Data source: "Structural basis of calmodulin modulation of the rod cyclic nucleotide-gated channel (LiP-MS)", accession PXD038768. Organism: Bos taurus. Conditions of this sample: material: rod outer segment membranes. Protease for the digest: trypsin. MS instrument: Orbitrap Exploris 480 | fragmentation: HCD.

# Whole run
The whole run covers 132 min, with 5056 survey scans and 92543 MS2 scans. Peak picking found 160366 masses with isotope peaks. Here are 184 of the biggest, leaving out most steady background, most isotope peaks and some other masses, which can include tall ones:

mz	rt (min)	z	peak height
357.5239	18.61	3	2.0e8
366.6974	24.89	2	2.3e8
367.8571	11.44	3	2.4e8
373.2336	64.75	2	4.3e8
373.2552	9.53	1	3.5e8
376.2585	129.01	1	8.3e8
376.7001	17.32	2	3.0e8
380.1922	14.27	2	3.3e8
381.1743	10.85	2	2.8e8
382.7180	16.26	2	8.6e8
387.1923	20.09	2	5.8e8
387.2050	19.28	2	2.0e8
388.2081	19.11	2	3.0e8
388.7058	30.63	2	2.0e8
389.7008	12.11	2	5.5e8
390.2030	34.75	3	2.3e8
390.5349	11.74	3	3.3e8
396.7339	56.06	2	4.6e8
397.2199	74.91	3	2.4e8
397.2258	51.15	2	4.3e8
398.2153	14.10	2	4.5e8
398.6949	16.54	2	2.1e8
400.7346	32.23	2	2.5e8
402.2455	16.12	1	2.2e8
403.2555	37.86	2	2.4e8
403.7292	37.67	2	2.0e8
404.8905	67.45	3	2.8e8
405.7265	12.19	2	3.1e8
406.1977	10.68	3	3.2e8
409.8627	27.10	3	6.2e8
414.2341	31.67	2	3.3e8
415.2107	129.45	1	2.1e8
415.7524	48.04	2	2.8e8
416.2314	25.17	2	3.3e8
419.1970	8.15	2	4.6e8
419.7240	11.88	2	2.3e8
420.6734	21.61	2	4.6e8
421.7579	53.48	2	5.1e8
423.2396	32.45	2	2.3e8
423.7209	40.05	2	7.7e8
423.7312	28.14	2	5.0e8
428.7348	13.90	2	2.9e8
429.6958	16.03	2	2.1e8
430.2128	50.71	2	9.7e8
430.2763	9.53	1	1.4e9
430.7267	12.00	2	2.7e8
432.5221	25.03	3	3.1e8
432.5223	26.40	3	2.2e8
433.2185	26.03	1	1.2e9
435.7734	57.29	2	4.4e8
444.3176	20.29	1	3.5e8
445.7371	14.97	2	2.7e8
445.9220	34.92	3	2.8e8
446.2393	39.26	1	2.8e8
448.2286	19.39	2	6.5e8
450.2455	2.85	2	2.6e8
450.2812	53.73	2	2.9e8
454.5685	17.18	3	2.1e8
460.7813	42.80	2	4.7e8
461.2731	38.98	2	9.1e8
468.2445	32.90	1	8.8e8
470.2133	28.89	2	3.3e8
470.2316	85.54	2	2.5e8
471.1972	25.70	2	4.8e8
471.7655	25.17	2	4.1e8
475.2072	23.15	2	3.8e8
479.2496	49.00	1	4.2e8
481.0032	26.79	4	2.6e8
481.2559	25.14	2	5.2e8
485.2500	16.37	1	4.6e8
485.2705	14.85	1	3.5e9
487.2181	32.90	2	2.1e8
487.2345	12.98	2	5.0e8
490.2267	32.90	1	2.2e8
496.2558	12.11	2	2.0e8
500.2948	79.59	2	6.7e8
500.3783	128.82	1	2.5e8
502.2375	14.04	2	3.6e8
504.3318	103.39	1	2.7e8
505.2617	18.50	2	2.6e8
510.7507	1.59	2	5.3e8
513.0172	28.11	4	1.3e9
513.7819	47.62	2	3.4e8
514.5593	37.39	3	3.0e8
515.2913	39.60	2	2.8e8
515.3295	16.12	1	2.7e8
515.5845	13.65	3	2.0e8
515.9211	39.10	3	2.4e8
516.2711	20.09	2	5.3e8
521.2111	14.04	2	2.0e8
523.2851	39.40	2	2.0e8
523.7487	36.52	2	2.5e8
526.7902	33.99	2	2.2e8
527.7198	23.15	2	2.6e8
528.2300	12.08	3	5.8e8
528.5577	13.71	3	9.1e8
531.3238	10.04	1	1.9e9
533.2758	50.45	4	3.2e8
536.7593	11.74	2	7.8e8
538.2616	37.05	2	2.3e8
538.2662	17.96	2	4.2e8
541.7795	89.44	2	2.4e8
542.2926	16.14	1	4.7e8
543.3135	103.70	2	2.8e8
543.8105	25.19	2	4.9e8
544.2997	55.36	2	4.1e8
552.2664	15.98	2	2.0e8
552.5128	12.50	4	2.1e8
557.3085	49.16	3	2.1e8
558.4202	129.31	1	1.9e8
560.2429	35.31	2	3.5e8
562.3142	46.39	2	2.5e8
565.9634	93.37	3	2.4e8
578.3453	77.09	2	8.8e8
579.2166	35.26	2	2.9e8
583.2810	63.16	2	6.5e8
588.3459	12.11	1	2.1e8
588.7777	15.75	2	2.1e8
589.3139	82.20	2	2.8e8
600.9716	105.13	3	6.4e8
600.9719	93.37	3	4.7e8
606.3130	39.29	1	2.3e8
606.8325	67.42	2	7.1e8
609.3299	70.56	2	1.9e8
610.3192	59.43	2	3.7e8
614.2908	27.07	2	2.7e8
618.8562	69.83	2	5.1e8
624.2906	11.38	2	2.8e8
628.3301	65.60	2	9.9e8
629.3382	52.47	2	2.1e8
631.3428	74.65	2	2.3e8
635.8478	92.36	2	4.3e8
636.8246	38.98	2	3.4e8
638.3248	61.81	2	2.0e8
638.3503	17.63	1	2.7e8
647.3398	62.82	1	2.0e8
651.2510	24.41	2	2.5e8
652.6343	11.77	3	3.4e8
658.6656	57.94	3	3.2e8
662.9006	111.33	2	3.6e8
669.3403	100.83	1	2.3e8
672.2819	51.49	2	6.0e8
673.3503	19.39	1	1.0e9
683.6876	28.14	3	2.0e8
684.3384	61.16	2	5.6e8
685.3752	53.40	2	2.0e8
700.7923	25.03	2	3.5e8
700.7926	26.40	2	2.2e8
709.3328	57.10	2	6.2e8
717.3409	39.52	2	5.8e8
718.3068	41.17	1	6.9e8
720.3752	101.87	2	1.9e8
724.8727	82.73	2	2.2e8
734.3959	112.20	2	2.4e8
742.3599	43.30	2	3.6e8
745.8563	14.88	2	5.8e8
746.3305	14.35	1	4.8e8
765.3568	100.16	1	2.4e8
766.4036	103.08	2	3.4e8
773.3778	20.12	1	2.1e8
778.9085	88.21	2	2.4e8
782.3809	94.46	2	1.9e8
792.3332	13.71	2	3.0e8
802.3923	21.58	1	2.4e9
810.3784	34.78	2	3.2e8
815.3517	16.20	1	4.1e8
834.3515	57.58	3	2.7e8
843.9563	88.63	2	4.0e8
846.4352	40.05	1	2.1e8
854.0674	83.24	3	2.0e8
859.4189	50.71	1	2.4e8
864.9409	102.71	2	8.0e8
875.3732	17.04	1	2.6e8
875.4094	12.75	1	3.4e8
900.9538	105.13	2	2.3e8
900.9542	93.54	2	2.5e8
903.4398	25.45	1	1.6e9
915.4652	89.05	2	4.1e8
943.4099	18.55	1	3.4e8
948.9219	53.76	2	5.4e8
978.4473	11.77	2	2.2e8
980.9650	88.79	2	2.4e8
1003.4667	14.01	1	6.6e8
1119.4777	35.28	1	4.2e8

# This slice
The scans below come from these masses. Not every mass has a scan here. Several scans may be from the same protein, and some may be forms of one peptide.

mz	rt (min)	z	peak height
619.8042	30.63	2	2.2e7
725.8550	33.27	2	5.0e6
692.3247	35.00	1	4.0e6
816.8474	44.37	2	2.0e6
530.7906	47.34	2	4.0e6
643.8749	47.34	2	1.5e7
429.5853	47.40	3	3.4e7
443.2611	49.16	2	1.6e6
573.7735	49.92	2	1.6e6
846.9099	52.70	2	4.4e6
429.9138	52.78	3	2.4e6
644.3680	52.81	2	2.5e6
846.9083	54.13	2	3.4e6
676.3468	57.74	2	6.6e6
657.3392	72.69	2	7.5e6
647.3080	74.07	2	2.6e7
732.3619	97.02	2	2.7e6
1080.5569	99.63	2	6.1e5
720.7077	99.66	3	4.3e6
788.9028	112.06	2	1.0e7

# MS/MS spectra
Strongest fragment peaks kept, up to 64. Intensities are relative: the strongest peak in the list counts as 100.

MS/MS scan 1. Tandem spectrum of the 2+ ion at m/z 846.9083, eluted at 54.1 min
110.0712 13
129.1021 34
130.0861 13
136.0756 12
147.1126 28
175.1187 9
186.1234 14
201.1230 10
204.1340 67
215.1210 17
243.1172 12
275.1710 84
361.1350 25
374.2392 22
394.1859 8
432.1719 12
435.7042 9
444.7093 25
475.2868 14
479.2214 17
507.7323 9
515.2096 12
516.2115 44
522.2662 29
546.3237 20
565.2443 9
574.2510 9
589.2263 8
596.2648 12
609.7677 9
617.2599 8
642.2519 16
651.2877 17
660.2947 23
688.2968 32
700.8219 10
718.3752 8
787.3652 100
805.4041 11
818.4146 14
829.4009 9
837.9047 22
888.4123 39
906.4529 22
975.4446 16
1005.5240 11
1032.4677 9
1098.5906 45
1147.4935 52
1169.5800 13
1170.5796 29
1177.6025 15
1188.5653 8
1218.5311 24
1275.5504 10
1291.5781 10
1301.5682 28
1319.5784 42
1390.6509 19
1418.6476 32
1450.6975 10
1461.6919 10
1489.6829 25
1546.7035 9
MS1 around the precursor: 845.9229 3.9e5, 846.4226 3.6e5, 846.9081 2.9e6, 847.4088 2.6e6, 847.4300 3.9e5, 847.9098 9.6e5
Fragment ions: none
Interpretation: unassigned

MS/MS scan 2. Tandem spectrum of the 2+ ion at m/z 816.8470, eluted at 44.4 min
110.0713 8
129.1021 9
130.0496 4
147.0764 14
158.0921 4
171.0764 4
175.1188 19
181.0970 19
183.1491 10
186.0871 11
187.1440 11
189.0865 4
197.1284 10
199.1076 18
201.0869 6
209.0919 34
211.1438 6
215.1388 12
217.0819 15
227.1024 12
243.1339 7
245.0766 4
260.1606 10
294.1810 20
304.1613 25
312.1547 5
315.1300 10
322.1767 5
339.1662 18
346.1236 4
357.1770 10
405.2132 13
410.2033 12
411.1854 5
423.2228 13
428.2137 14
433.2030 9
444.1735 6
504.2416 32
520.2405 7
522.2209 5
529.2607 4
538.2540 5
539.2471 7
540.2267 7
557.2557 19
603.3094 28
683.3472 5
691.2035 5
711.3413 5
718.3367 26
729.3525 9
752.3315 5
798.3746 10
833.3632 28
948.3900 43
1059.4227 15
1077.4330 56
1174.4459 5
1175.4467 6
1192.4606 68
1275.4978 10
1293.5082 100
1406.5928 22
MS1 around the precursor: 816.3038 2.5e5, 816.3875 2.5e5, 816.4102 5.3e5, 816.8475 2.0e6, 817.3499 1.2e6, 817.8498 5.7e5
Fragment ions: 175.1188: y1 +R | 304.1613: y2 +E | 433.2030: y3 +E | 504.2416: y4 +A | 603.3094: y5 +V | 718.3367: y6 +D | 833.3632: y7 +D | 948.3900: y8 +D | 1077.4330: y9 +E | 1192.4606: y10 +D | 1293.5082: y11 +T | 1406.5928: y12 +I | 752.3315: y13^2 +P | 227.1024: b2 +EP | 158.0921: y1-NH3 | 1059.4227: y9-H2O | 1174.4459: y10-H2O | 1275.4978: y11-H2O | 209.0919: b2-H2O | 322.1767: b3-H2O | 423.2228: b4-H2O | 538.2540: b5-H2O | 199.1076: a2 | 183.1491: PI-CO internal | 187.1440: IT-CO internal | 189.0865: TD-CO internal | 197.1284: IT-H2O internal | 201.0869: AE internal | 211.1438: PI internal | 215.1388: IT internal | 217.0819: TD internal | 245.0766: DE internal | 346.1236: TDE internal | 1175.4467: y10-H2O isotope
Interpretation: EPITDEDDDVAEER
Chance of being right: 99%

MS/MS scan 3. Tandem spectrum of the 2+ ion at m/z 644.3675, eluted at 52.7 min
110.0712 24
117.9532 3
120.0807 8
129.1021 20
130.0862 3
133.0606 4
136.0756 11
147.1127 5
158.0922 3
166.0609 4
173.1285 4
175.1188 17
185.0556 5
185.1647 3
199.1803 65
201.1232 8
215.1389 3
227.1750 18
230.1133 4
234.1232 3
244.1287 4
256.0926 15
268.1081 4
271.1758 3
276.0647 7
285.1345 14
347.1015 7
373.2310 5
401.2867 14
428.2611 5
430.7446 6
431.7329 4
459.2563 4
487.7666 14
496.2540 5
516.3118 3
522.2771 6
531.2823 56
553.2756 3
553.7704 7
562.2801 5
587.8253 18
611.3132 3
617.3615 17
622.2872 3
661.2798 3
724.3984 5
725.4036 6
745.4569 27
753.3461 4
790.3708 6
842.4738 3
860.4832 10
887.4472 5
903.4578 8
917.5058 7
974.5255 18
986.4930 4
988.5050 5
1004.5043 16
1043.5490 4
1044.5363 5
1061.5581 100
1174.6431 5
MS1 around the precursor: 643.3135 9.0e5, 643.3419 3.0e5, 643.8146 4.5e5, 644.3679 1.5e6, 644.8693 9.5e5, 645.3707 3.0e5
Fragment ions: 175.1188: y1 +R | 401.2867: y3 +IL | 516.3118: y4 +D | 617.3615: y5 +T | 745.4569: y6 +K | 373.2310: y6^2 | 860.4832: y7 +N(deam) | 430.7446: y7^2 | 917.5058: y8 +G | 459.2563: y8^2 | 974.5255: y9 +G | 487.7666: y9^2 | 1061.5581: y10 +S | 531.2823: y10^2 | 1174.6431: y11 +I | 587.8253: y11^2 | 227.1750: b2 +II | 887.4472: b9 | 158.0922: y1-NH3 | 271.1758: y2-NH3 | 842.4738: y7-H2O | 1043.5490: y10-H2O | 1044.5363: y10-NH3 | 522.2771: y10-H2O^2 | 199.1803: a2 | 173.1285: IS-CO internal | 201.1232: IS internal | 244.1287: N(deam)K internal
Interpretation: IISGGN(deam)KTDILR
Chance of being right: 99%

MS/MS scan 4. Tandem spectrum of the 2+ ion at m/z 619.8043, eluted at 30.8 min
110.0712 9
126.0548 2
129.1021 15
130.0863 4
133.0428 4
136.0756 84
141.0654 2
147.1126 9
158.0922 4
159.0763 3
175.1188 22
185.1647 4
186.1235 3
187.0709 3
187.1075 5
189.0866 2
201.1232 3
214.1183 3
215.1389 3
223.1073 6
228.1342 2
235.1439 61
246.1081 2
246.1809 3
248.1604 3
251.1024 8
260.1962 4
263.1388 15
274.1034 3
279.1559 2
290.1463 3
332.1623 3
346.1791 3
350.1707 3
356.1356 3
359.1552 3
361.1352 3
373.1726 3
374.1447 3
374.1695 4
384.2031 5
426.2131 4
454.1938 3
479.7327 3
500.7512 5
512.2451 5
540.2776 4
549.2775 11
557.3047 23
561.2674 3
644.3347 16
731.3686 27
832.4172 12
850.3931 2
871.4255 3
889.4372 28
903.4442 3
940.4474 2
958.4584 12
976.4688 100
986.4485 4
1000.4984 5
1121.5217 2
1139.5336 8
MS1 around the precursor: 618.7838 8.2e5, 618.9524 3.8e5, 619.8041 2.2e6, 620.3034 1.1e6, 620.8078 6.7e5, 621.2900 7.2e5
Fragment ions: 175.1188: y1 +R | 290.1463: y2 +D | 557.3047: y5 +PAV | 644.3347: y6 +S | 731.3686: y7 +S | 832.4172: y8 +T | 889.4372: y9 +G | 976.4688: y10 +S | 1139.5336: y11 +Y | 263.1388: b2 +VY | 350.1707: b3 +S | 850.3931: b9 | 158.0922: y1-NH3 | 540.2776: y5-NH3 | 871.4255: y9-H2O | 958.4584: y10-H2O | 479.7327: y10-H2O^2 | 1121.5217: y11-H2O | 561.2674: y11-H2O^2 | 332.1623: b3-H2O | 235.1439: a2 | 141.0654: GT-H2O internal | 159.0763: GT internal | 189.0866: TS internal | 223.1073: YS-CO internal | 246.1081: SGT internal | 251.1024: YS internal | 373.1726: TSSP internal | 136.0756: imm(Y)
Interpretation: VYSGTSSPAVDR
Chance of being right: 99%

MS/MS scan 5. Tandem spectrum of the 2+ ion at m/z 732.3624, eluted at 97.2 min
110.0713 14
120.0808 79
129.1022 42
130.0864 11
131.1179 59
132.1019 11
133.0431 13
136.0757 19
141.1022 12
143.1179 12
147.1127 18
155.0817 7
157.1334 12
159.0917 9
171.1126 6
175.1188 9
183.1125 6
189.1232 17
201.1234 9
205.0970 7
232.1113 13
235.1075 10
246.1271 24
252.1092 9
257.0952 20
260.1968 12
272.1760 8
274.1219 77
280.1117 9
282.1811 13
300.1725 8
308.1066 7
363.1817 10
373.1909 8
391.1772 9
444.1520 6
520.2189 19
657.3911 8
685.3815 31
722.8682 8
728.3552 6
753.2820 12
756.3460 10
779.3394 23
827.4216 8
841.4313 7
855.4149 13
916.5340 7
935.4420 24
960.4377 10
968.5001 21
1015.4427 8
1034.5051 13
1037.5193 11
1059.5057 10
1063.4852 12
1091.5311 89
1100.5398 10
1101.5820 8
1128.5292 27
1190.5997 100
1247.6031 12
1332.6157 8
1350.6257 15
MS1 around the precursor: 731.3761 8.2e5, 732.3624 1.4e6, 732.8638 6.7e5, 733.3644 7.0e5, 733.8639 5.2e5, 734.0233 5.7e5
Fragment ions: 132.1019: y1 +L | 189.1232: y2 +G | 779.3394: y7 | 935.4420: y8 +R | 1034.5051: y9 +V | 1091.5311: y10 +G | 1190.5997: y11 +V | 1350.6257: y12 +C(cam) | 274.1219: b2 +LC(cam) | 373.1909: b3 +V | 685.3815: b6 +GVR | 968.5001: b9 +PGE | 1128.5292: b10 +C(cam) | 1332.6157: b12 +FG | 171.1126: y2-H2O | 246.1271: a2 | 657.3911: a6 | 1100.5398: a10 | 155.0817: PG internal | 205.0970: FG internal | 280.1117: C(cam)F-CO internal | 308.1066: C(cam)F internal | 444.1520: PGEC(cam) internal | 120.0808: imm(F) | 133.0431: imm(C(cam))
Interpretation: LC(cam)VGVRPGEC(cam)FGL
Chance of being right: 99%

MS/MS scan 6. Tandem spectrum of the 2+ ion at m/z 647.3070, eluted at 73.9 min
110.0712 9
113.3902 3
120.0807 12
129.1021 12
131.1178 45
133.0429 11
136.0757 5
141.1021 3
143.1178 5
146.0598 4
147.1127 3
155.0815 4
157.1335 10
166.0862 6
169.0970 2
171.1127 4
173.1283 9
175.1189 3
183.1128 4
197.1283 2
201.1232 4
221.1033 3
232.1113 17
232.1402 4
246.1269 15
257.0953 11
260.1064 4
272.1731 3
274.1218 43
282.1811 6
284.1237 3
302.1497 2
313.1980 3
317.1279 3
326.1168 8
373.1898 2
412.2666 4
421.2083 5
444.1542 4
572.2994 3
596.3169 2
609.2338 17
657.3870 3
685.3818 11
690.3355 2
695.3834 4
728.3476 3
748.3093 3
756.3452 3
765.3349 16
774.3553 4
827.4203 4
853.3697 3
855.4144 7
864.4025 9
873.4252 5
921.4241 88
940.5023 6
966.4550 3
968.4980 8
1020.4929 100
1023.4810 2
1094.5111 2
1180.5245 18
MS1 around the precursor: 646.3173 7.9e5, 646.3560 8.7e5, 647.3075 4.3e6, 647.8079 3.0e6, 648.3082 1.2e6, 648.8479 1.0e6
Compared with scan 5, the neutral mass is about 170.11 Da lighter. The peaks in common include that scan's b2, b3, b6 and b9. Shifted by that mass: scan 5's y7 to 609.2338 (y5 here), y8 to 765.3349 (y6 here), y9 to 864.4025 (y7 here), y10 to 921.4241 (y8 here), y11 to 1020.4929 (y9 here).
Fragment ions: 166.0862: y1 +F | 326.1168: y2 +C(cam) | 609.2338: y5 +PGE | 765.3349: y6 +R | 864.4025: y7 +V | 921.4241: y8 +G | 1020.4929: y9 +V | 1180.5245: y10 +C(cam) | 274.1218: b2 +LC(cam) | 373.1898: b3 +V | 685.3818: b6 +GVR | 968.4980: b9 +PGE | 748.3093: y6-NH3 | 246.1269: a2 | 657.3870: a6 | 940.5023: a9 | 155.0815: PG internal | 232.1113: C(cam)V-CO internal | 260.1064: C(cam)V internal | 284.1237: PGE internal | 313.1980: GVR internal | 317.1279: C(cam)VG internal | 412.2666: VGVR internal | 444.1542: PGEC(cam) internal | 120.0807: imm(F) | 133.0429: imm(C(cam))
Interpretation: LC(cam)VGVRPGEC(cam)F
Chance of being right: 99%

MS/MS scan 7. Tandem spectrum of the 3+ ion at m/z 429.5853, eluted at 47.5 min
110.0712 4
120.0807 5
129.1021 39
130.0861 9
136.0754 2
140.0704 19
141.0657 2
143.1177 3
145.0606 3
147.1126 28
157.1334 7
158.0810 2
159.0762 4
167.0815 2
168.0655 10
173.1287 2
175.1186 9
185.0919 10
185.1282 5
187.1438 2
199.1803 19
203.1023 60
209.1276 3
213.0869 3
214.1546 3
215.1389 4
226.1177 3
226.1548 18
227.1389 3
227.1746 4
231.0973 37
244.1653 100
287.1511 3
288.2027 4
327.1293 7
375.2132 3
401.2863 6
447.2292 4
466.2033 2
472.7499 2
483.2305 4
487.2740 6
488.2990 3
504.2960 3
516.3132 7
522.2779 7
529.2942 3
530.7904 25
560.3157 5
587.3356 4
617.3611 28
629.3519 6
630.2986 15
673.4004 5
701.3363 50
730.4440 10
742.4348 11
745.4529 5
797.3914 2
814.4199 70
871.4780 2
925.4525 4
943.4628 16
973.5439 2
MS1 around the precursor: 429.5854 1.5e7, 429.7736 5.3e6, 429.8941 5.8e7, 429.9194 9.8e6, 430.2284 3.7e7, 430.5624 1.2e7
Against scan 3, the neutral mass is about 0.99 Da lighter. The peaks in common include scan 3's b2, y1, y3, y4, y5 and y6. Shifted by that mass, divided by the ion's charge: scan 3's y9 to 973.5439, y9^2 to 487.2740, y10^2 to 530.7904, y11^2 to 587.3356.
Fragment ions: 175.1186: y1 +R | 288.2027: y2 +L | 401.2863: y3 +I | 516.3132: y4 +D | 617.3611: y5 +T | 745.4529: y6 +K | 973.5439: y9 +GGN | 487.2740: y9^2 | 530.7904: y10^2 +S | 587.3356: y11^2 +I | 227.1746: b2 +II | 522.2779: y10-NH3^2 | 199.1803: a2
Interpretation: IISGGNKTDILR
Chance of being right: 99%

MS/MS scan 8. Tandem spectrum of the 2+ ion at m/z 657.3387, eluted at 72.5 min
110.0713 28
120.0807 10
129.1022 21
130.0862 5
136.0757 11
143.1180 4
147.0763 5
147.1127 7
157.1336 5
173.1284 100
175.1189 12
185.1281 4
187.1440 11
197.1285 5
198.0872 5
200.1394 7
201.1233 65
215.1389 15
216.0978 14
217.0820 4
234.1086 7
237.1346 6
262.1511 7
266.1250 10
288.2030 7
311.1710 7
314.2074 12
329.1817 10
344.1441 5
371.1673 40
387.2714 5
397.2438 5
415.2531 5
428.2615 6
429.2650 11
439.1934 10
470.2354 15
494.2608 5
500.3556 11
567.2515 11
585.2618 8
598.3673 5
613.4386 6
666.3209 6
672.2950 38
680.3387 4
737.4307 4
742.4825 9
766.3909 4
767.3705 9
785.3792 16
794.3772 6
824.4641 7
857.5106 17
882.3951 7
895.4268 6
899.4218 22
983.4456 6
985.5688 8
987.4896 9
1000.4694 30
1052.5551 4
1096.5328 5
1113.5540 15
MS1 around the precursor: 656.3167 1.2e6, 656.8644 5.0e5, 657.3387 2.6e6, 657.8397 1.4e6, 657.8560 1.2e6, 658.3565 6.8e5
Fragment ions: 234.1086: y2 +QS | 371.1673: y3 +H | 470.2354: y4 +V | 585.2618: y5 +D | 672.2950: y6 +S | 785.3792: y7 +I | 899.4218: y8 +N | 1000.4694: y9 +T | 1113.5540: y10 +L | 201.1233: b2 +SI | 314.2074: b3 +L | 415.2531: b4 +T | 216.0978: y2-H2O | 217.0820: y2-NH3 | 567.2515: y5-H2O | 767.3705: y7-H2O | 882.3951: y8-NH3 | 983.4456: y9-NH3 | 1096.5328: y10-NH3 | 397.2438: b4-H2O | 173.1284: a2 | 187.1440: LT-CO internal | 197.1285: LT-H2O internal | 215.1389: LT internal | 237.1346: VH internal | 266.1250: HQ internal | 311.1710: LTN-H2O internal | 329.1817: LTN internal | 439.1934: SDVH internal | 110.0713: imm(H)
Interpretation: SILTNISDVHQS
Chance of being right: 99%

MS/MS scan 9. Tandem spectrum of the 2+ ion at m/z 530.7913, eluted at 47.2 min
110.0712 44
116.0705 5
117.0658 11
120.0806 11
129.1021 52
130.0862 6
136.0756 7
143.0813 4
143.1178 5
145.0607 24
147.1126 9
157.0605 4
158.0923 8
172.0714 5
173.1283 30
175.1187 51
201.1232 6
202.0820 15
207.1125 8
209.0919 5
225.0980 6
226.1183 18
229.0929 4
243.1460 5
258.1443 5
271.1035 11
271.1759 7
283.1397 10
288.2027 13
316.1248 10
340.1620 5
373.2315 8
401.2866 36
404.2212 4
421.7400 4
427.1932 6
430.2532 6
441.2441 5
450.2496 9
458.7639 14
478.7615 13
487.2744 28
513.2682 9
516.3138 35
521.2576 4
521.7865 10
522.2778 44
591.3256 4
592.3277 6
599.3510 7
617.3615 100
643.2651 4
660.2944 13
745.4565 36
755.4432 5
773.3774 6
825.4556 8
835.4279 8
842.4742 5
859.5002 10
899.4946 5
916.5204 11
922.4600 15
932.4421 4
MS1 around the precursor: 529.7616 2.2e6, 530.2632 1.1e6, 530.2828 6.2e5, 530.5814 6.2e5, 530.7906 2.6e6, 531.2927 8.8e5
Compared with scan 7, the neutral mass is about 226.17 Da lighter. Recurring here: scan 7's y1, y2, y3, y4, y5, y6 and y9^2.
Fragment ions: 175.1187: y1 +R | 288.2027: y2 +L | 401.2866: y3 +I | 516.3138: y4 +D | 617.3615: y5 +T | 745.4565: y6 +K | 373.2315: y6^2 | 859.5002: y7 +N | 430.2532: y7^2 | 916.5204: y8 +G | 458.7639: y8^2 | 487.2744: y9^2 +G | 145.0607: b2 +SG | 202.0820: b3 +G | 316.1248: b4 +N | 660.2944: b7 +KTD | 773.3774: b8 +I | 158.0923: y1-NH3 | 271.1759: y2-NH3 | 599.3510: y5-H2O | 842.4742: y7-NH3 | 421.7400: y7-NH3^2 | 899.4946: y8-NH3 | 450.2496: y8-NH3^2 | 478.7615: y9-NH3^2 | 427.1932: b5-NH3 | 643.2651: b7-NH3 | 117.0658: a2 | 521.7865: precursor-H2O^2 | 522.2778: precursor-NH3^2 | 172.0714: GN internal | 229.0929: GGN internal | 243.1460: NK internal
Interpretation: SGGNKTDILR
Chance of being right: 99%

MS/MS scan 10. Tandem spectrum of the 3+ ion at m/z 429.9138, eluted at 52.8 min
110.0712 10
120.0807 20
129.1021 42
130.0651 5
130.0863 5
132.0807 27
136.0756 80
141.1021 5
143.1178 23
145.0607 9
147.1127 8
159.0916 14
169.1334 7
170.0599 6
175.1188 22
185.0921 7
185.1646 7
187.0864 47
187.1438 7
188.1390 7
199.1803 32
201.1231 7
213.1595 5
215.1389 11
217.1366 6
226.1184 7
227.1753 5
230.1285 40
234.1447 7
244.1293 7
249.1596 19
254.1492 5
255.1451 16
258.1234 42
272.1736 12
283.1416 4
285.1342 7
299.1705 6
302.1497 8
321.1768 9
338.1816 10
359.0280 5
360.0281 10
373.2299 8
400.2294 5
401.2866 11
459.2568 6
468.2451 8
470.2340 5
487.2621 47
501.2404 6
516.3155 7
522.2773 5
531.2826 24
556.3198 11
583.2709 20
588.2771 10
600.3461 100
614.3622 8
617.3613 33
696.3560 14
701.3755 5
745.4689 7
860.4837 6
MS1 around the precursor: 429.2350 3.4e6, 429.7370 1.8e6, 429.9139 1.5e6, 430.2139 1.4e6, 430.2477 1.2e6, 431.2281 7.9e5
The same neutral mass as scan 3, in a different charge state and at about the same time. Shared peaks include scan 3's y1, y3, y4, y5, y6^2, y7, y8^2 and y10^2.
Fragment ions: 175.1188: y1 +R | 401.2866: y3 +IL | 516.3155: y4 +D | 617.3613: y5 +T | 373.2299: y6^2 +K | 860.4837: y7 +N(deam) | 459.2568: y8^2 +G | 531.2826: y10^2 +SG | 227.1753: b2 +II | 522.2773: y10-H2O^2 | 199.1803: a2
Interpretation: IISGGN(deam)KTDILR
Chance of being right: 99%

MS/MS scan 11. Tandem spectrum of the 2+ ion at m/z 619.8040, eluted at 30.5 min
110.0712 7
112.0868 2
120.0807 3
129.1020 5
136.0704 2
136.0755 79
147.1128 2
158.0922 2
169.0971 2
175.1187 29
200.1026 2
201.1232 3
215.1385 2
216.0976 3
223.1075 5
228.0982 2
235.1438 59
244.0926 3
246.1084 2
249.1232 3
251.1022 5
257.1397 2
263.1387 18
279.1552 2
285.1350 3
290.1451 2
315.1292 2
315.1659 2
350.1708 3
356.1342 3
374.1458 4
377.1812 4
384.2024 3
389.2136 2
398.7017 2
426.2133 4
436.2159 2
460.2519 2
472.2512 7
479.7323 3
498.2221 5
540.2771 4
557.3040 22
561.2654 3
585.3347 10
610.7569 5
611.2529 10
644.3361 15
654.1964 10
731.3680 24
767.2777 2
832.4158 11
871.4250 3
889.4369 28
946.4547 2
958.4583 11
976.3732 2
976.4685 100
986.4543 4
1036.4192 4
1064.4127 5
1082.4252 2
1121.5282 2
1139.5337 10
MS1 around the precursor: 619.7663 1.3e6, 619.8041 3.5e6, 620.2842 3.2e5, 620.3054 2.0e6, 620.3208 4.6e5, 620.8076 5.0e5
The same precursor as scan 4 and at about the same time. The peaks in common include scan 4's y2, y5, y6, y7, y8, y9, y10 and y11.
Fragment ions: 175.1187: y1 +R | 290.1451: y2 +D | 389.2136: y3 +V | 460.2519: y4 +A | 557.3040: y5 +P | 644.3361: y6 +S | 731.3680: y7 +S | 832.4158: y8 +T | 889.4369: y9 +G | 976.4685: y10 +S | 1139.5337: y11 +Y | 263.1387: b2 +VY | 350.1708: b3 +S | 158.0922: y1-NH3 | 540.2771: y5-NH3 | 871.4250: y9-H2O | 436.2159: y9-H2O^2 | 958.4583: y10-H2O | 479.7323: y10-H2O^2 | 1121.5282: y11-H2O | 561.2654: y11-H2O^2 | 235.1438: a2 | 169.0971: PA internal | 223.1075: YS-CO internal | 228.0982: SGT-H2O internal | 246.1084: SGT internal | 251.1022: YS internal | 112.0868: imm(R-NH3) | 136.0755: imm(Y)
Interpretation: VYSGTSSPAVDR
Chance of being right: 99%

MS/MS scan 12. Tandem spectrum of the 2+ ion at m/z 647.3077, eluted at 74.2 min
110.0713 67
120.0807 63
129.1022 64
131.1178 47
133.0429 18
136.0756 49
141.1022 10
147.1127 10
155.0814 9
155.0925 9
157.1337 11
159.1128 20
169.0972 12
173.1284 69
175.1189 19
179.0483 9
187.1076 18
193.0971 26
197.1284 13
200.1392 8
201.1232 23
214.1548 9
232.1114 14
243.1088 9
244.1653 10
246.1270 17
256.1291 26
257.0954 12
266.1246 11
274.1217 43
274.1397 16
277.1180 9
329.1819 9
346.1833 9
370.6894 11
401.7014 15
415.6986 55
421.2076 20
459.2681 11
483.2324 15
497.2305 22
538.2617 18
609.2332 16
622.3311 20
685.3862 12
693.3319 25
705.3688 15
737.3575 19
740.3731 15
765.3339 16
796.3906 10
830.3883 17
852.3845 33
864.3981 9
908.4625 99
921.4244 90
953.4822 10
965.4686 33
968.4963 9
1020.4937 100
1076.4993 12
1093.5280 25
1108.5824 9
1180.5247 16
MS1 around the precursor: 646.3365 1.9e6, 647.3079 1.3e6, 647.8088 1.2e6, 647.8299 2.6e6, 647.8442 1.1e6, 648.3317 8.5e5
Same precursor as scan 6 and at about the same time. Shared peaks include that scan's b6, b9, y5, y6, y7, y8, y9 and y10.
Fragment ions: 609.2332: y5 | 765.3339: y6 +R | 864.3981: y7 +V | 921.4244: y8 +G | 1020.4937: y9 +V | 1180.5247: y10 +C(cam) | 274.1217: b2 +LC(cam) | 685.3862: b6 | 968.4963: b9 +PGE | 246.1270: a2 | 120.0807: imm(F) | 133.0429: imm(C(cam))
Interpretation: LC(cam)VGVRPGEC(cam)F
Chance of being right: 99%

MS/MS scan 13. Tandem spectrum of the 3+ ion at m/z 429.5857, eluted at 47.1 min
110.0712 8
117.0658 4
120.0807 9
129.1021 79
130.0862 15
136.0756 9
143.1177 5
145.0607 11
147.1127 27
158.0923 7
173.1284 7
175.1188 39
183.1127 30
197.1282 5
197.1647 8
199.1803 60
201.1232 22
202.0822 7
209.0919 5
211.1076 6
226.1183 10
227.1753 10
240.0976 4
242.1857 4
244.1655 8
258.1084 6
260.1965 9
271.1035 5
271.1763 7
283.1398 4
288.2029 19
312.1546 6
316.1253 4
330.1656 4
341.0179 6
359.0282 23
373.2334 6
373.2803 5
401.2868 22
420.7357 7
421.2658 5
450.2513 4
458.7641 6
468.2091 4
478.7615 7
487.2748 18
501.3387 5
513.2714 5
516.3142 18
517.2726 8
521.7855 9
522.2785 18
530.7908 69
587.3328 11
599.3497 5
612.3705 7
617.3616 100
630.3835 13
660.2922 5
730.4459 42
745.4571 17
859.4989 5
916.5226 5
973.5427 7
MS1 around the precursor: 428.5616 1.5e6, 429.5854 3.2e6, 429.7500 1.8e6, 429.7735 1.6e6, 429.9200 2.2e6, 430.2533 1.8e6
The same precursor as scan 7 and at about the same time. Recurring here: scan 7's y3, y4, y5, y6, y9, y9^2, y10^2 and y11^2.
Fragment ions: 175.1188: y1 +R | 288.2029: y2 +L | 401.2868: y3 +I | 516.3142: y4 +D | 617.3616: y5 +T | 745.4571: y6 +K | 373.2334: y6^2 | 859.4989: y7 +N | 916.5226: y8 +G | 458.7641: y8^2 | 973.5427: y9 +G | 487.2748: y9^2 | 530.7908: y10^2 +S | 587.3328: y11^2 +I | 227.1753: b2 +II | 158.0923: y1-NH3 | 271.1763: y2-NH3 | 599.3497: y5-H2O | 450.2513: y8-NH3^2 | 478.7615: y9-NH3^2 | 521.7855: y10-H2O^2 | 522.2785: y10-NH3^2 | 199.1803: a2 | 117.0658: SG-CO internal | 145.0607: SG internal | 173.1284: IS-CO internal | 183.1127: IS-H2O internal | 201.1232: IS internal | 202.0822: SGG internal | 312.1546: TDI-H2O internal | 316.1253: SGGN internal | 330.1656: TDI internal
Interpretation: IISGGNKTDILR
Chance of being right: 99%

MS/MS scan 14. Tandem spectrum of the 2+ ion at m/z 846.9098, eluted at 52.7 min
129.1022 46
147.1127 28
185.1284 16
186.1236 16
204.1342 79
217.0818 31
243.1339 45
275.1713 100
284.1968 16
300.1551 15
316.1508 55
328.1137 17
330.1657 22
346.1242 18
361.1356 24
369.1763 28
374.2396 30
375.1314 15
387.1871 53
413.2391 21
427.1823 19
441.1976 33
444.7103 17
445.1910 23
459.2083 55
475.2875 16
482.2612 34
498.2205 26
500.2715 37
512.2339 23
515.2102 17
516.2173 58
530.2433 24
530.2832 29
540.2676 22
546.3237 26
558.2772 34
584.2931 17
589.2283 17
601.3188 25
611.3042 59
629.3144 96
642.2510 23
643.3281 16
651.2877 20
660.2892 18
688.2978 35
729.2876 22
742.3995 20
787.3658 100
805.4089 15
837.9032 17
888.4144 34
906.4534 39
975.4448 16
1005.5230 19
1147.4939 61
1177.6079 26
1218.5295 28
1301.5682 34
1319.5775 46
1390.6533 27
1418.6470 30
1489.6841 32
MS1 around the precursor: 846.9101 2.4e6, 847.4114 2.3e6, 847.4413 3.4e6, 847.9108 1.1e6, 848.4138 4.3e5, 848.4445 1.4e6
Fragment ions: 147.1127: y1 +K | 204.1342: y2 +G | 275.1713: y3 +A | 374.2396: y4 +V | 475.2875: y5 +T | 546.3237: y6 +A | 805.4089: y9 +SGD | 906.4534: y10 +T | 1005.5230: y11 +V | 1177.6079: y13 +TA | 516.2173: b5 | 688.2978: b7 +TA | 787.3658: b8 +V | 888.4144: b9 +T | 975.4448: b10 +S | 1147.4939: b12 +GD | 1218.5295: b13 +A | 1319.5775: b14 +T | 1418.6470: b15 +V | 1489.6841: b16 +A | 129.1022: y1-H2O | 186.1236: y2-H2O | 1301.5682: b14-H2O | 1390.6533: a15 | 837.9032: precursor-H2O^2 | 361.1356: TSGD internal | 369.1763: LTGD(-h2o) internal | 387.1871: DATV internal
Interpretation: M(ox)LTGD(-h2o)TAVTSGDATVAGK
Chance of being right: 45%
Other contenders: M(ox)LT(-h2o)GDTAVTSGDATVAGK [40%]; other [15%]
The peaks do not settle the modification site.

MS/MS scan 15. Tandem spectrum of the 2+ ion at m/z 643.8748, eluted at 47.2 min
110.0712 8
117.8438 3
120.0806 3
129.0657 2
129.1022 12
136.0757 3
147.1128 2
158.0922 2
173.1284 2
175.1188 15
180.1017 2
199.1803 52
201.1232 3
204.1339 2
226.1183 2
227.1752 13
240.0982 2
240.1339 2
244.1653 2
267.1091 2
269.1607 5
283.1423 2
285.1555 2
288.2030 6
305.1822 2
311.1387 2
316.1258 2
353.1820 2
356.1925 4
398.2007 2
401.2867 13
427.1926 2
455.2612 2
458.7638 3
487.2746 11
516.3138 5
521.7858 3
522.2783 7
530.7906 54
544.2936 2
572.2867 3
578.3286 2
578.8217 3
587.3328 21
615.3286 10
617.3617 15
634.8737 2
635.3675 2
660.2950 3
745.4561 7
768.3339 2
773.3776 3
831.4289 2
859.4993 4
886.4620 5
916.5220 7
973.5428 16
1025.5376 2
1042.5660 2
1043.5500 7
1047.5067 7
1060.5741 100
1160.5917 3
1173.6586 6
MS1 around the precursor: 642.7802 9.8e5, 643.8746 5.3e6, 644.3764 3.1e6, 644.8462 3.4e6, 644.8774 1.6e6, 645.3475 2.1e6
The same neutral mass as scan 13, in a different charge state and at about the same time. Recurring here: that scan's y6, y7, y8, y8^2, y9, y9^2, y10^2 and y11^2.
Fragment ions: 175.1188: y1 +R | 288.2030: y2 +L | 401.2867: y3 +I | 516.3138: y4 +D | 617.3617: y5 +T | 745.4561: y6 +K | 859.4993: y7 +N | 916.5220: y8 +G | 458.7638: y8^2 | 973.5428: y9 +G | 487.2746: y9^2 | 1060.5741: y10 +S | 530.7906: y10^2 | 1173.6586: y11 +I | 587.3328: y11^2 | 227.1752: b2 +II | 886.4620: b9 | 158.0922: y1-NH3 | 1042.5660: y10-H2O | 1043.5500: y10-NH3 | 521.7858: y10-H2O^2 | 522.2783: y10-NH3^2 | 578.3286: y11-H2O^2 | 578.8217: y11-NH3^2 | 199.1803: a2 | 634.8737: precursor-H2O^2 | 635.3675: precursor-NH3^2 | 173.1284: IS-CO internal | 201.1232: IS internal | 316.1258: SGGN internal
Interpretation: IISGGNKTDILR
Chance of being right: 99%

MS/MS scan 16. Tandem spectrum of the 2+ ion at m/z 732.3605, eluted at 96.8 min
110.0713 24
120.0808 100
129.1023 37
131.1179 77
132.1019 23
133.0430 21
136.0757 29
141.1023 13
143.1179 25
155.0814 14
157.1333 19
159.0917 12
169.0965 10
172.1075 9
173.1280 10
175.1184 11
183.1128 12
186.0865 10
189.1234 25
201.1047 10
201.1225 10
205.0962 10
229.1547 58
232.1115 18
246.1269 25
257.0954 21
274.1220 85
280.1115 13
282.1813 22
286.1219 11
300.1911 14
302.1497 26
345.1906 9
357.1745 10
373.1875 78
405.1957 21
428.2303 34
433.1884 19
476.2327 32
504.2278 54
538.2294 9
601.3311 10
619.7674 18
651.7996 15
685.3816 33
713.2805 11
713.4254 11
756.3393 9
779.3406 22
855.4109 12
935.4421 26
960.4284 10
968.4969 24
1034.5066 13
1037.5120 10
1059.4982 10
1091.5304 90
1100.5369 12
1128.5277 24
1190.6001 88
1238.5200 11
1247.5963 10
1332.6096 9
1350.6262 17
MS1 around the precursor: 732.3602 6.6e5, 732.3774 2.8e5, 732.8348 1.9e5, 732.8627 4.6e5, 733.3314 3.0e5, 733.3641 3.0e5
Same precursor as scan 5 and at about the same time. The peaks in common include scan 5's y1, y2, y7, y8, y9, y10, y11 and y12.
Fragment ions: 132.1019: y1 +L | 189.1234: y2 +G | 779.3406: y7 | 935.4421: y8 +R | 1034.5066: y9 +V | 1091.5304: y10 +G | 1190.6001: y11 +V | 1350.6262: y12 +C(cam) | 274.1220: b2 +LC(cam) | 373.1875: b3 +V | 685.3816: b6 +GVR | 968.4969: b9 +PGE | 1128.5277: b10 +C(cam) | 1332.6096: b12 +FG | 246.1269: a2 | 1100.5369: a10 | 155.0814: PG internal | 205.0962: FG internal | 120.0808: imm(F) | 133.0430: imm(C(cam))
Interpretation: LC(cam)VGVRPGEC(cam)FGL
Chance of being right: 99%

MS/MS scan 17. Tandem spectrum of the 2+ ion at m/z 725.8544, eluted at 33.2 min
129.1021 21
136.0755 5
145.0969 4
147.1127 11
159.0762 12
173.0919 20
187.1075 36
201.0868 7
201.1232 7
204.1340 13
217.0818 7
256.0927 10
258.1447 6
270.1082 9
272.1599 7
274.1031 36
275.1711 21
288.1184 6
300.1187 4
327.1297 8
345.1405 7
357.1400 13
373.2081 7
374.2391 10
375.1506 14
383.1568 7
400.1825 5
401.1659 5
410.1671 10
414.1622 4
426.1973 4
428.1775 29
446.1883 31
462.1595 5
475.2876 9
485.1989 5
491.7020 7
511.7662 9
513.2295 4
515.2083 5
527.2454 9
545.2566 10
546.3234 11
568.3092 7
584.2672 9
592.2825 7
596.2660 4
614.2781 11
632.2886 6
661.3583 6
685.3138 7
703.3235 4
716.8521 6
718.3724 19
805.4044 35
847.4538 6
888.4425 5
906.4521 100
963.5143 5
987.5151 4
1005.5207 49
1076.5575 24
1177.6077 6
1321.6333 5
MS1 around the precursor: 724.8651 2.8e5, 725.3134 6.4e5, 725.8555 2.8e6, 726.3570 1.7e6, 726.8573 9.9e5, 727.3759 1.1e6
Fragment ions: 147.1127: y1 +K | 204.1340: y2 +G | 275.1711: y3 +A | 374.2391: y4 +V | 475.2876: y5 +T | 546.3234: y6 +A | 718.3724: y8 +GD | 805.4044: y9 +S | 906.4521: y10 +T | 1005.5207: y11 +V | 1076.5575: y12 +A | 1177.6077: y13 +T | 159.0762: b2 +TG | 274.1031: b3 +D | 375.1506: b4 +T | 446.1883: b5 +A | 545.2566: b6 +V | 129.1021: y1-H2O | 187.1075: y2-NH3 | 258.1447: y3-NH3 | 888.4425: y10-H2O | 987.5151: y11-H2O | 256.0927: b3-H2O | 357.1400: b4-H2O | 428.1775: b5-H2O | 527.2454: b6-H2O | 716.8521: precursor-H2O^2 | 145.0969: TA-CO internal | 173.0919: TA internal | 201.1232: VT internal | 217.0818: DT internal | 270.1082: DTA-H2O internal | 272.1599: TAV internal | 288.1184: DTA internal | 345.1405: GDTA internal | 373.2081: TAVT internal
Interpretation: TGDTAVTSGDATVAGK
Chance of being right: 99%

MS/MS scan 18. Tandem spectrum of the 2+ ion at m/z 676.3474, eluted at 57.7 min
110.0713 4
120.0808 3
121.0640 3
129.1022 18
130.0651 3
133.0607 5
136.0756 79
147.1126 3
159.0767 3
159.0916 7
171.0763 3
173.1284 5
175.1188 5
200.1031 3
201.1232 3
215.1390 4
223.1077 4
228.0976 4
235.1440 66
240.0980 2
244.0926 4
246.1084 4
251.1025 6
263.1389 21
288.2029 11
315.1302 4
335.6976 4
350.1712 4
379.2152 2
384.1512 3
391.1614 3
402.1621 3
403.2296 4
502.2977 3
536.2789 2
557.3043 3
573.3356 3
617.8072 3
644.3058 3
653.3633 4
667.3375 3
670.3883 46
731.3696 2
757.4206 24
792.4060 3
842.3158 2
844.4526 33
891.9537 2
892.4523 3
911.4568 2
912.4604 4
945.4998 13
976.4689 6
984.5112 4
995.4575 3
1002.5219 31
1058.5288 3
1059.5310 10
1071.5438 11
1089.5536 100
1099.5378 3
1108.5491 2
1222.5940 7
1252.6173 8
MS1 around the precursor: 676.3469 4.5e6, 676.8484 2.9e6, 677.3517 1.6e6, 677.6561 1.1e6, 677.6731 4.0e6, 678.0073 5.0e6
Compared with scan 4, this peptide measures about 113.09 Da heavier. Shared peaks include that scan's b2 and b3. Shifted by that mass: scan 4's y1 to 288.2029 (y2 here), y2 to 403.2296 (y3 here), y5 to 670.3883 (y6 here), y6 to 757.4206 (y7 here), y7 to 844.4526 (y8 here).
Fragment ions: 288.2029: y2 +RL | 403.2296: y3 +D | 502.2977: y4 +V | 573.3356: y5 +A | 670.3883: y6 +P | 335.6976: y6^2 | 757.4206: y7 +S | 379.2152: y7^2 | 844.4526: y8 +S | 945.4998: y9 +T | 1002.5219: y10 +G | 1089.5536: y11 +S | 1252.6173: y12 +Y | 263.1389: b2 +VY | 350.1712: b3 +S | 653.3633: y6-NH3 | 984.5112: y10-H2O | 1071.5438: y11-H2O | 536.2789: y11-H2O^2 | 617.8072: y12-H2O^2 | 235.1440: a2 | 667.3375: precursor-H2O^2 | 159.0767: GT internal | 223.1077: YS-CO internal | 228.0976: SGT-H2O internal | 246.1084: SGT internal | 251.1025: YS internal | 136.0756: imm(Y)
Interpretation: VYSGTSSPAVDRL
Chance of being right: 99%

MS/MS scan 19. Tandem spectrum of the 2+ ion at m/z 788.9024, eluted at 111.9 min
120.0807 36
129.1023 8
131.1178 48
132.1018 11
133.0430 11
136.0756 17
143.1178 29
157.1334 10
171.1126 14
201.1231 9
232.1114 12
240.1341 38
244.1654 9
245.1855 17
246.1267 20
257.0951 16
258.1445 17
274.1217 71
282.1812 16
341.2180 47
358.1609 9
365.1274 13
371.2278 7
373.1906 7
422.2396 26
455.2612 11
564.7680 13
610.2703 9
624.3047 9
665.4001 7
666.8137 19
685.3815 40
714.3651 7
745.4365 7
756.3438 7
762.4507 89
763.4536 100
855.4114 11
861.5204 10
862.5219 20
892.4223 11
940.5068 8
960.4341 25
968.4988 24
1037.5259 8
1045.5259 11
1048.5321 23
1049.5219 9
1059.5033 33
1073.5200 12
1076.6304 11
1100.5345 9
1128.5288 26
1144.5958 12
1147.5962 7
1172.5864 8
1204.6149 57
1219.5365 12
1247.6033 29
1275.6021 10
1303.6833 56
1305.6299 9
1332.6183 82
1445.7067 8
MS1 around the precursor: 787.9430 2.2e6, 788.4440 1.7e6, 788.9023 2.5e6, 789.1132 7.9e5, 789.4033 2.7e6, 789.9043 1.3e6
Relative to scan 5, this peptide measures about 113.08 Da heavier. Recurring here: that scan's b2, b3, b6, b9, b10, b12 and y1. Shifted by that mass: that scan's y7 to 892.4223 (y8 here), y8 to 1048.5321 (y9 here), y9 to 1147.5962 (y10 here), y10 to 1204.6149 (y11 here), y11 to 1303.6833 (y12 here).
Fragment ions: 132.1018: y1 +L | 245.1855: y2 +L | 892.4223: y8 | 1048.5321: y9 +R | 1147.5962: y10 +V | 1204.6149: y11 +G | 1303.6833: y12 +V | 274.1217: b2 +LC(cam) | 373.1906: b3 +V | 685.3815: b6 +GVR | 968.4988: b9 +PGE | 1128.5288: b10 +C(cam) | 564.7680: b10^2 | 1275.6021: b11 +F | 1332.6183: b12 +G | 666.8137: b12^2 | 1445.7067: b13 +L | 246.1267: a2 | 940.5068: a9 | 1100.5345: a10 | 1247.6033: a11 | 365.1274: C(cam)FG internal | 120.0807: imm(F) | 133.0430: imm(C(cam))
Interpretation: LC(cam)VGVRPGEC(cam)FGLL
Chance of being right: 99%

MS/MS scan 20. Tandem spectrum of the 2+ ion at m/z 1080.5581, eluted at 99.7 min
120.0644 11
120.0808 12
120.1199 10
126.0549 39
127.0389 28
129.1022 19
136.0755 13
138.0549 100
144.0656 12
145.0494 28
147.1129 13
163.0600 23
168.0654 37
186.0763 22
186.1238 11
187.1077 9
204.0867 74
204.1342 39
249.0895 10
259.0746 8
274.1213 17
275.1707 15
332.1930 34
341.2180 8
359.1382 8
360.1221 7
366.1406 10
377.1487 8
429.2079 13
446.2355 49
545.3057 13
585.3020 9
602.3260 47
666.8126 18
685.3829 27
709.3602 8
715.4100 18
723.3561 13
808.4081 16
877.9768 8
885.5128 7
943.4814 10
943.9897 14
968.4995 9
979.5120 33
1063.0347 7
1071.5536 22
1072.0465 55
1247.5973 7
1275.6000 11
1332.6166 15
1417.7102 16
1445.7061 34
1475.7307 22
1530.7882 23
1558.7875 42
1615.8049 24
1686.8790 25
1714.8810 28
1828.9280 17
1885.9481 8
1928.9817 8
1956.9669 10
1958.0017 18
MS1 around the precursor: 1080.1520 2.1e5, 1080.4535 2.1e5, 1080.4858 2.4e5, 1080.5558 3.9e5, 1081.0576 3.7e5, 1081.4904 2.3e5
Compared with scan 19, the neutral mass is about 583.31 Da heavier. Recurring here: that scan's b2, b6, b9, b11, b12, b12^2 and b13. Shifted by that mass: that scan's y1 to 715.4100 (y8 here), y8 to 1475.7307 (y15 here).
Fragment ions: 147.1129: y1 +K | 204.1342: y2 +G | 275.1707: y3 +A | 332.1930: y4 +G | 446.2355: y5 +N | 545.3057: y6 +V | 602.3260: y7 +G | 715.4100: y8 +L | 885.5128: y10 +GL | 1475.7307: y15 | 943.9897: y19^2 | 274.1213: b2 +LC(cam) | 685.3829: b6 | 968.4995: b9 +PGE | 1275.6000: b11 +C(cam)F | 1332.6166: b12 +G | 666.8126: b12^2 | 1445.7061: b13 +L | 723.3561: b13^2 | 1558.7875: b14 +L | 1615.8049: b15 +G | 808.4081: b15^2 | 1714.8810: b16 +V | 1828.9280: b17 +N | 1885.9481: b18 +G | 943.4814: b18^2 | 1956.9669: b19 +A | 129.1022: y1-H2O | 186.1238: y2-H2O | 187.1077: y2-NH3 | 429.2079: y5-NH3 | 585.3020: y7-NH3 | 1247.5973: a11 | 1417.7102: a13 | 1530.7882: a14 | 1686.8790: a16 | 1928.9817: a19 | 1071.5536: precursor-H2O^2 | 1072.0465: precursor-NH3^2 | 341.2180: GLLG internal | 120.0808: imm(F)
Interpretation: LC(cam)VGVRPGEC(cam)FGLLGVNGAGK
Chance of being right: 99%

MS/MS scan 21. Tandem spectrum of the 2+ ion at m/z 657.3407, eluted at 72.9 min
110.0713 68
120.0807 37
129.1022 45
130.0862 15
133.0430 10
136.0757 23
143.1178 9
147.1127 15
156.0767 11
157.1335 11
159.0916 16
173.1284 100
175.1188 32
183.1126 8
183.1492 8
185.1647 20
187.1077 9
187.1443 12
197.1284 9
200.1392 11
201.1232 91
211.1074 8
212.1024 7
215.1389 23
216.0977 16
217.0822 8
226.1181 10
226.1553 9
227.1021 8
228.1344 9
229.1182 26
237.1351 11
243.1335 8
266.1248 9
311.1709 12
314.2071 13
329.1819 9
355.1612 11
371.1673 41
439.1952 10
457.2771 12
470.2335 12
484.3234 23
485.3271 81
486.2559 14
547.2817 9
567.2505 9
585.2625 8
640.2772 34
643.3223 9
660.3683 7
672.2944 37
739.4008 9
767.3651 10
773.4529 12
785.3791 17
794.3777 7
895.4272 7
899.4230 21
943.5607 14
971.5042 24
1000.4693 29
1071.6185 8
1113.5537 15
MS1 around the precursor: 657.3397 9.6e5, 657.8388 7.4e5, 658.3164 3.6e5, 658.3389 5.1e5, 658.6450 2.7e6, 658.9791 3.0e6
Same precursor as scan 8 and at about the same time. Recurring here: that scan's y3, y4, y5, y6, y7, y8, y9 and y10.
Fragment ions: 371.1673: y3 +HQS | 470.2335: y4 +V | 585.2625: y5 +D | 672.2944: y6 +S | 785.3791: y7 +I | 899.4230: y8 +N | 1000.4693: y9 +T | 1113.5537: y10 +L | 201.1232: b2 +SI | 314.2071: b3 +L | 216.0977: y2-H2O | 217.0822: y2-NH3 | 567.2505: y5-H2O | 767.3651: y7-H2O | 183.1126: b2-H2O | 173.1284: a2 | 187.1443: LT-CO internal | 197.1284: LT-H2O internal | 200.1392: NI-CO internal | 215.1389: LT internal | 228.1344: NI internal | 237.1351: VH internal | 266.1248: HQ internal | 311.1709: LTN-H2O internal | 329.1819: LTN internal | 439.1952: SDVH internal | 110.0713: imm(H)
Interpretation: SILTNISDVHQS
Chance of being right: 99%

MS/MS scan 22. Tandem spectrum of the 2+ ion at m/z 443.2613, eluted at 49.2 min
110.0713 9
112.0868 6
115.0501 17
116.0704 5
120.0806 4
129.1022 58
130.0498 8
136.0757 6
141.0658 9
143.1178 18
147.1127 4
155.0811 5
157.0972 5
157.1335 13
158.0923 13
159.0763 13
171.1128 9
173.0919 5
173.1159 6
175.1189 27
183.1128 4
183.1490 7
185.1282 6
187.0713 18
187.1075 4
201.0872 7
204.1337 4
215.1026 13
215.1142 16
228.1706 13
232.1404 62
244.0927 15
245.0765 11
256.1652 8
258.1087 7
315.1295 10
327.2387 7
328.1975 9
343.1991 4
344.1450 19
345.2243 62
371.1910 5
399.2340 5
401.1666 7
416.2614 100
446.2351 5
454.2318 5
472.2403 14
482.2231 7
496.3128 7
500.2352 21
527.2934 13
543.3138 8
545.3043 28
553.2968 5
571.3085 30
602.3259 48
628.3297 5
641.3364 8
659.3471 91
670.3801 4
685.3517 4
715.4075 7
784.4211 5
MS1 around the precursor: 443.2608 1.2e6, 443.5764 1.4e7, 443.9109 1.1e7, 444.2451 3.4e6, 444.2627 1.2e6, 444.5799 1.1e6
Relative to scan 20, the neutral mass is about 1274.59 Da lighter. The peaks in common include scan 20's y1, y2, y5, y6, y7 and y8. Moved by the same mass: scan 20's b13 to 171.1128 (b2 here).
Fragment ions: 147.1127: y1 +K | 204.1337: y2 +G | 446.2351: y5 +NGA | 545.3043: y6 +V | 602.3259: y7 +G | 715.4075: y8 +L | 171.1128: b2 +GL | 129.1022: y1-H2O | 187.1075: y2-NH3 | 143.1178: a2
Interpretation: GLLGVNGAGK
Chance of being right: 90%

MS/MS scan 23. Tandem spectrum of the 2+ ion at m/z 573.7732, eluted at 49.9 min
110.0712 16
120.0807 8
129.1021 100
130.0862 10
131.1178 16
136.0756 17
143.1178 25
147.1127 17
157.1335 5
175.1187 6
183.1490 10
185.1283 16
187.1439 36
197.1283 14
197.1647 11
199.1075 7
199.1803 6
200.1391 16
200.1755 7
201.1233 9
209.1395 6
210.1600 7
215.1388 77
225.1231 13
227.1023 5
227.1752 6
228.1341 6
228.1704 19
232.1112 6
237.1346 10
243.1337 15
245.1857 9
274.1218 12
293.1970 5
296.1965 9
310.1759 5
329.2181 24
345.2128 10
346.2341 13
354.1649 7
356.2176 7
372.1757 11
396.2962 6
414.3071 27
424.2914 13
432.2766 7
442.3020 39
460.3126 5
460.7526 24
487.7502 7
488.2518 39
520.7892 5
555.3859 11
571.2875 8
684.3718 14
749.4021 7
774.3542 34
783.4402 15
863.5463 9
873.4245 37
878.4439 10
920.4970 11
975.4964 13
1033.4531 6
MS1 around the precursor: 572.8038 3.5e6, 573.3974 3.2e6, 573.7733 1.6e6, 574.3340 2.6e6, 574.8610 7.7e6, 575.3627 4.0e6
Compared with scan 6, this peptide measures about 147.07 Da lighter. Recurring here: scan 6's b2. Moved by the same mass: that scan's y8 to 774.3542 (y7 here), y9 to 873.4245 (y8 here), y10 to 1033.4531 (y9 here).
Fragment ions: 774.3542: y7 | 873.4245: y8 +V | 1033.4531: y9 +C(cam) | 274.1218: b2 +LC(cam)
Interpretation: LC(cam)VGVRPGEC(cam)
Chance of being right: 50%
Other contenders: other [50%]

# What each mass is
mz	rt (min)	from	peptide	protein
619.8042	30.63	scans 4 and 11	VYSGTSSPAVDR	ABCA4
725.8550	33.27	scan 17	TGDTAVTSGDATVAGK	ABCA4
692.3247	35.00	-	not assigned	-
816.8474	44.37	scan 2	EPITDEDDDVAEER	ABCA4
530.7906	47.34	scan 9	SGGNKTDILR	ABCA4
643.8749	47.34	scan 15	IISGGNKTDILR	ABCA4
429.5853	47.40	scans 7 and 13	IISGGNKTDILR	ABCA4
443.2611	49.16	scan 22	GLLGVNGAGK	ABCA4
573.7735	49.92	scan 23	LC(cam)VGVRPGEC(cam) (uncertain)	ABCA4, if the peptide is right
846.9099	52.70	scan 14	M(ox)LTGD(-h2o)TAVTSGDATVAGK (site uncertain)	ABCA4
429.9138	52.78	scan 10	IISGGN(deam)KTDILR	ABCA4
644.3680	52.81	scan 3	IISGGN(deam)KTDILR	ABCA4
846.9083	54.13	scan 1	not assigned	-
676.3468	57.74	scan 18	VYSGTSSPAVDRL	ABCA4
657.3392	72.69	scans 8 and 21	SILTNISDVHQS	ABCA4
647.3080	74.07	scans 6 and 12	LC(cam)VGVRPGEC(cam)F	ABCA4
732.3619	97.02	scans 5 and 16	LC(cam)VGVRPGEC(cam)FGL	ABCA4
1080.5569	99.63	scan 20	LC(cam)VGVRPGEC(cam)FGLLGVNGAGK	ABCA4
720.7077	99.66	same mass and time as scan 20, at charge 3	LC(cam)VGVRPGEC(cam)FGLLGVNGAGK	ABCA4
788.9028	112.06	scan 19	LC(cam)VGVRPGEC(cam)FGLL	ABCA4

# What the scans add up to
- Scans 2, 3, 4, 5, 6, 7, 8, 9, 10, 11, 12, 13, 14, 15, 16, 17, 18, 19, 20, 21 and 22: 13 peptides of Retinal-specific phospholipid-transporting ATPase ABCA4 (ABCA4, F1MWM0). These scans cover residues 1910-1923, 1926-1937, 1944-1976 and 1982-2011 of its 2281 residues. Scan 23 may belong here too.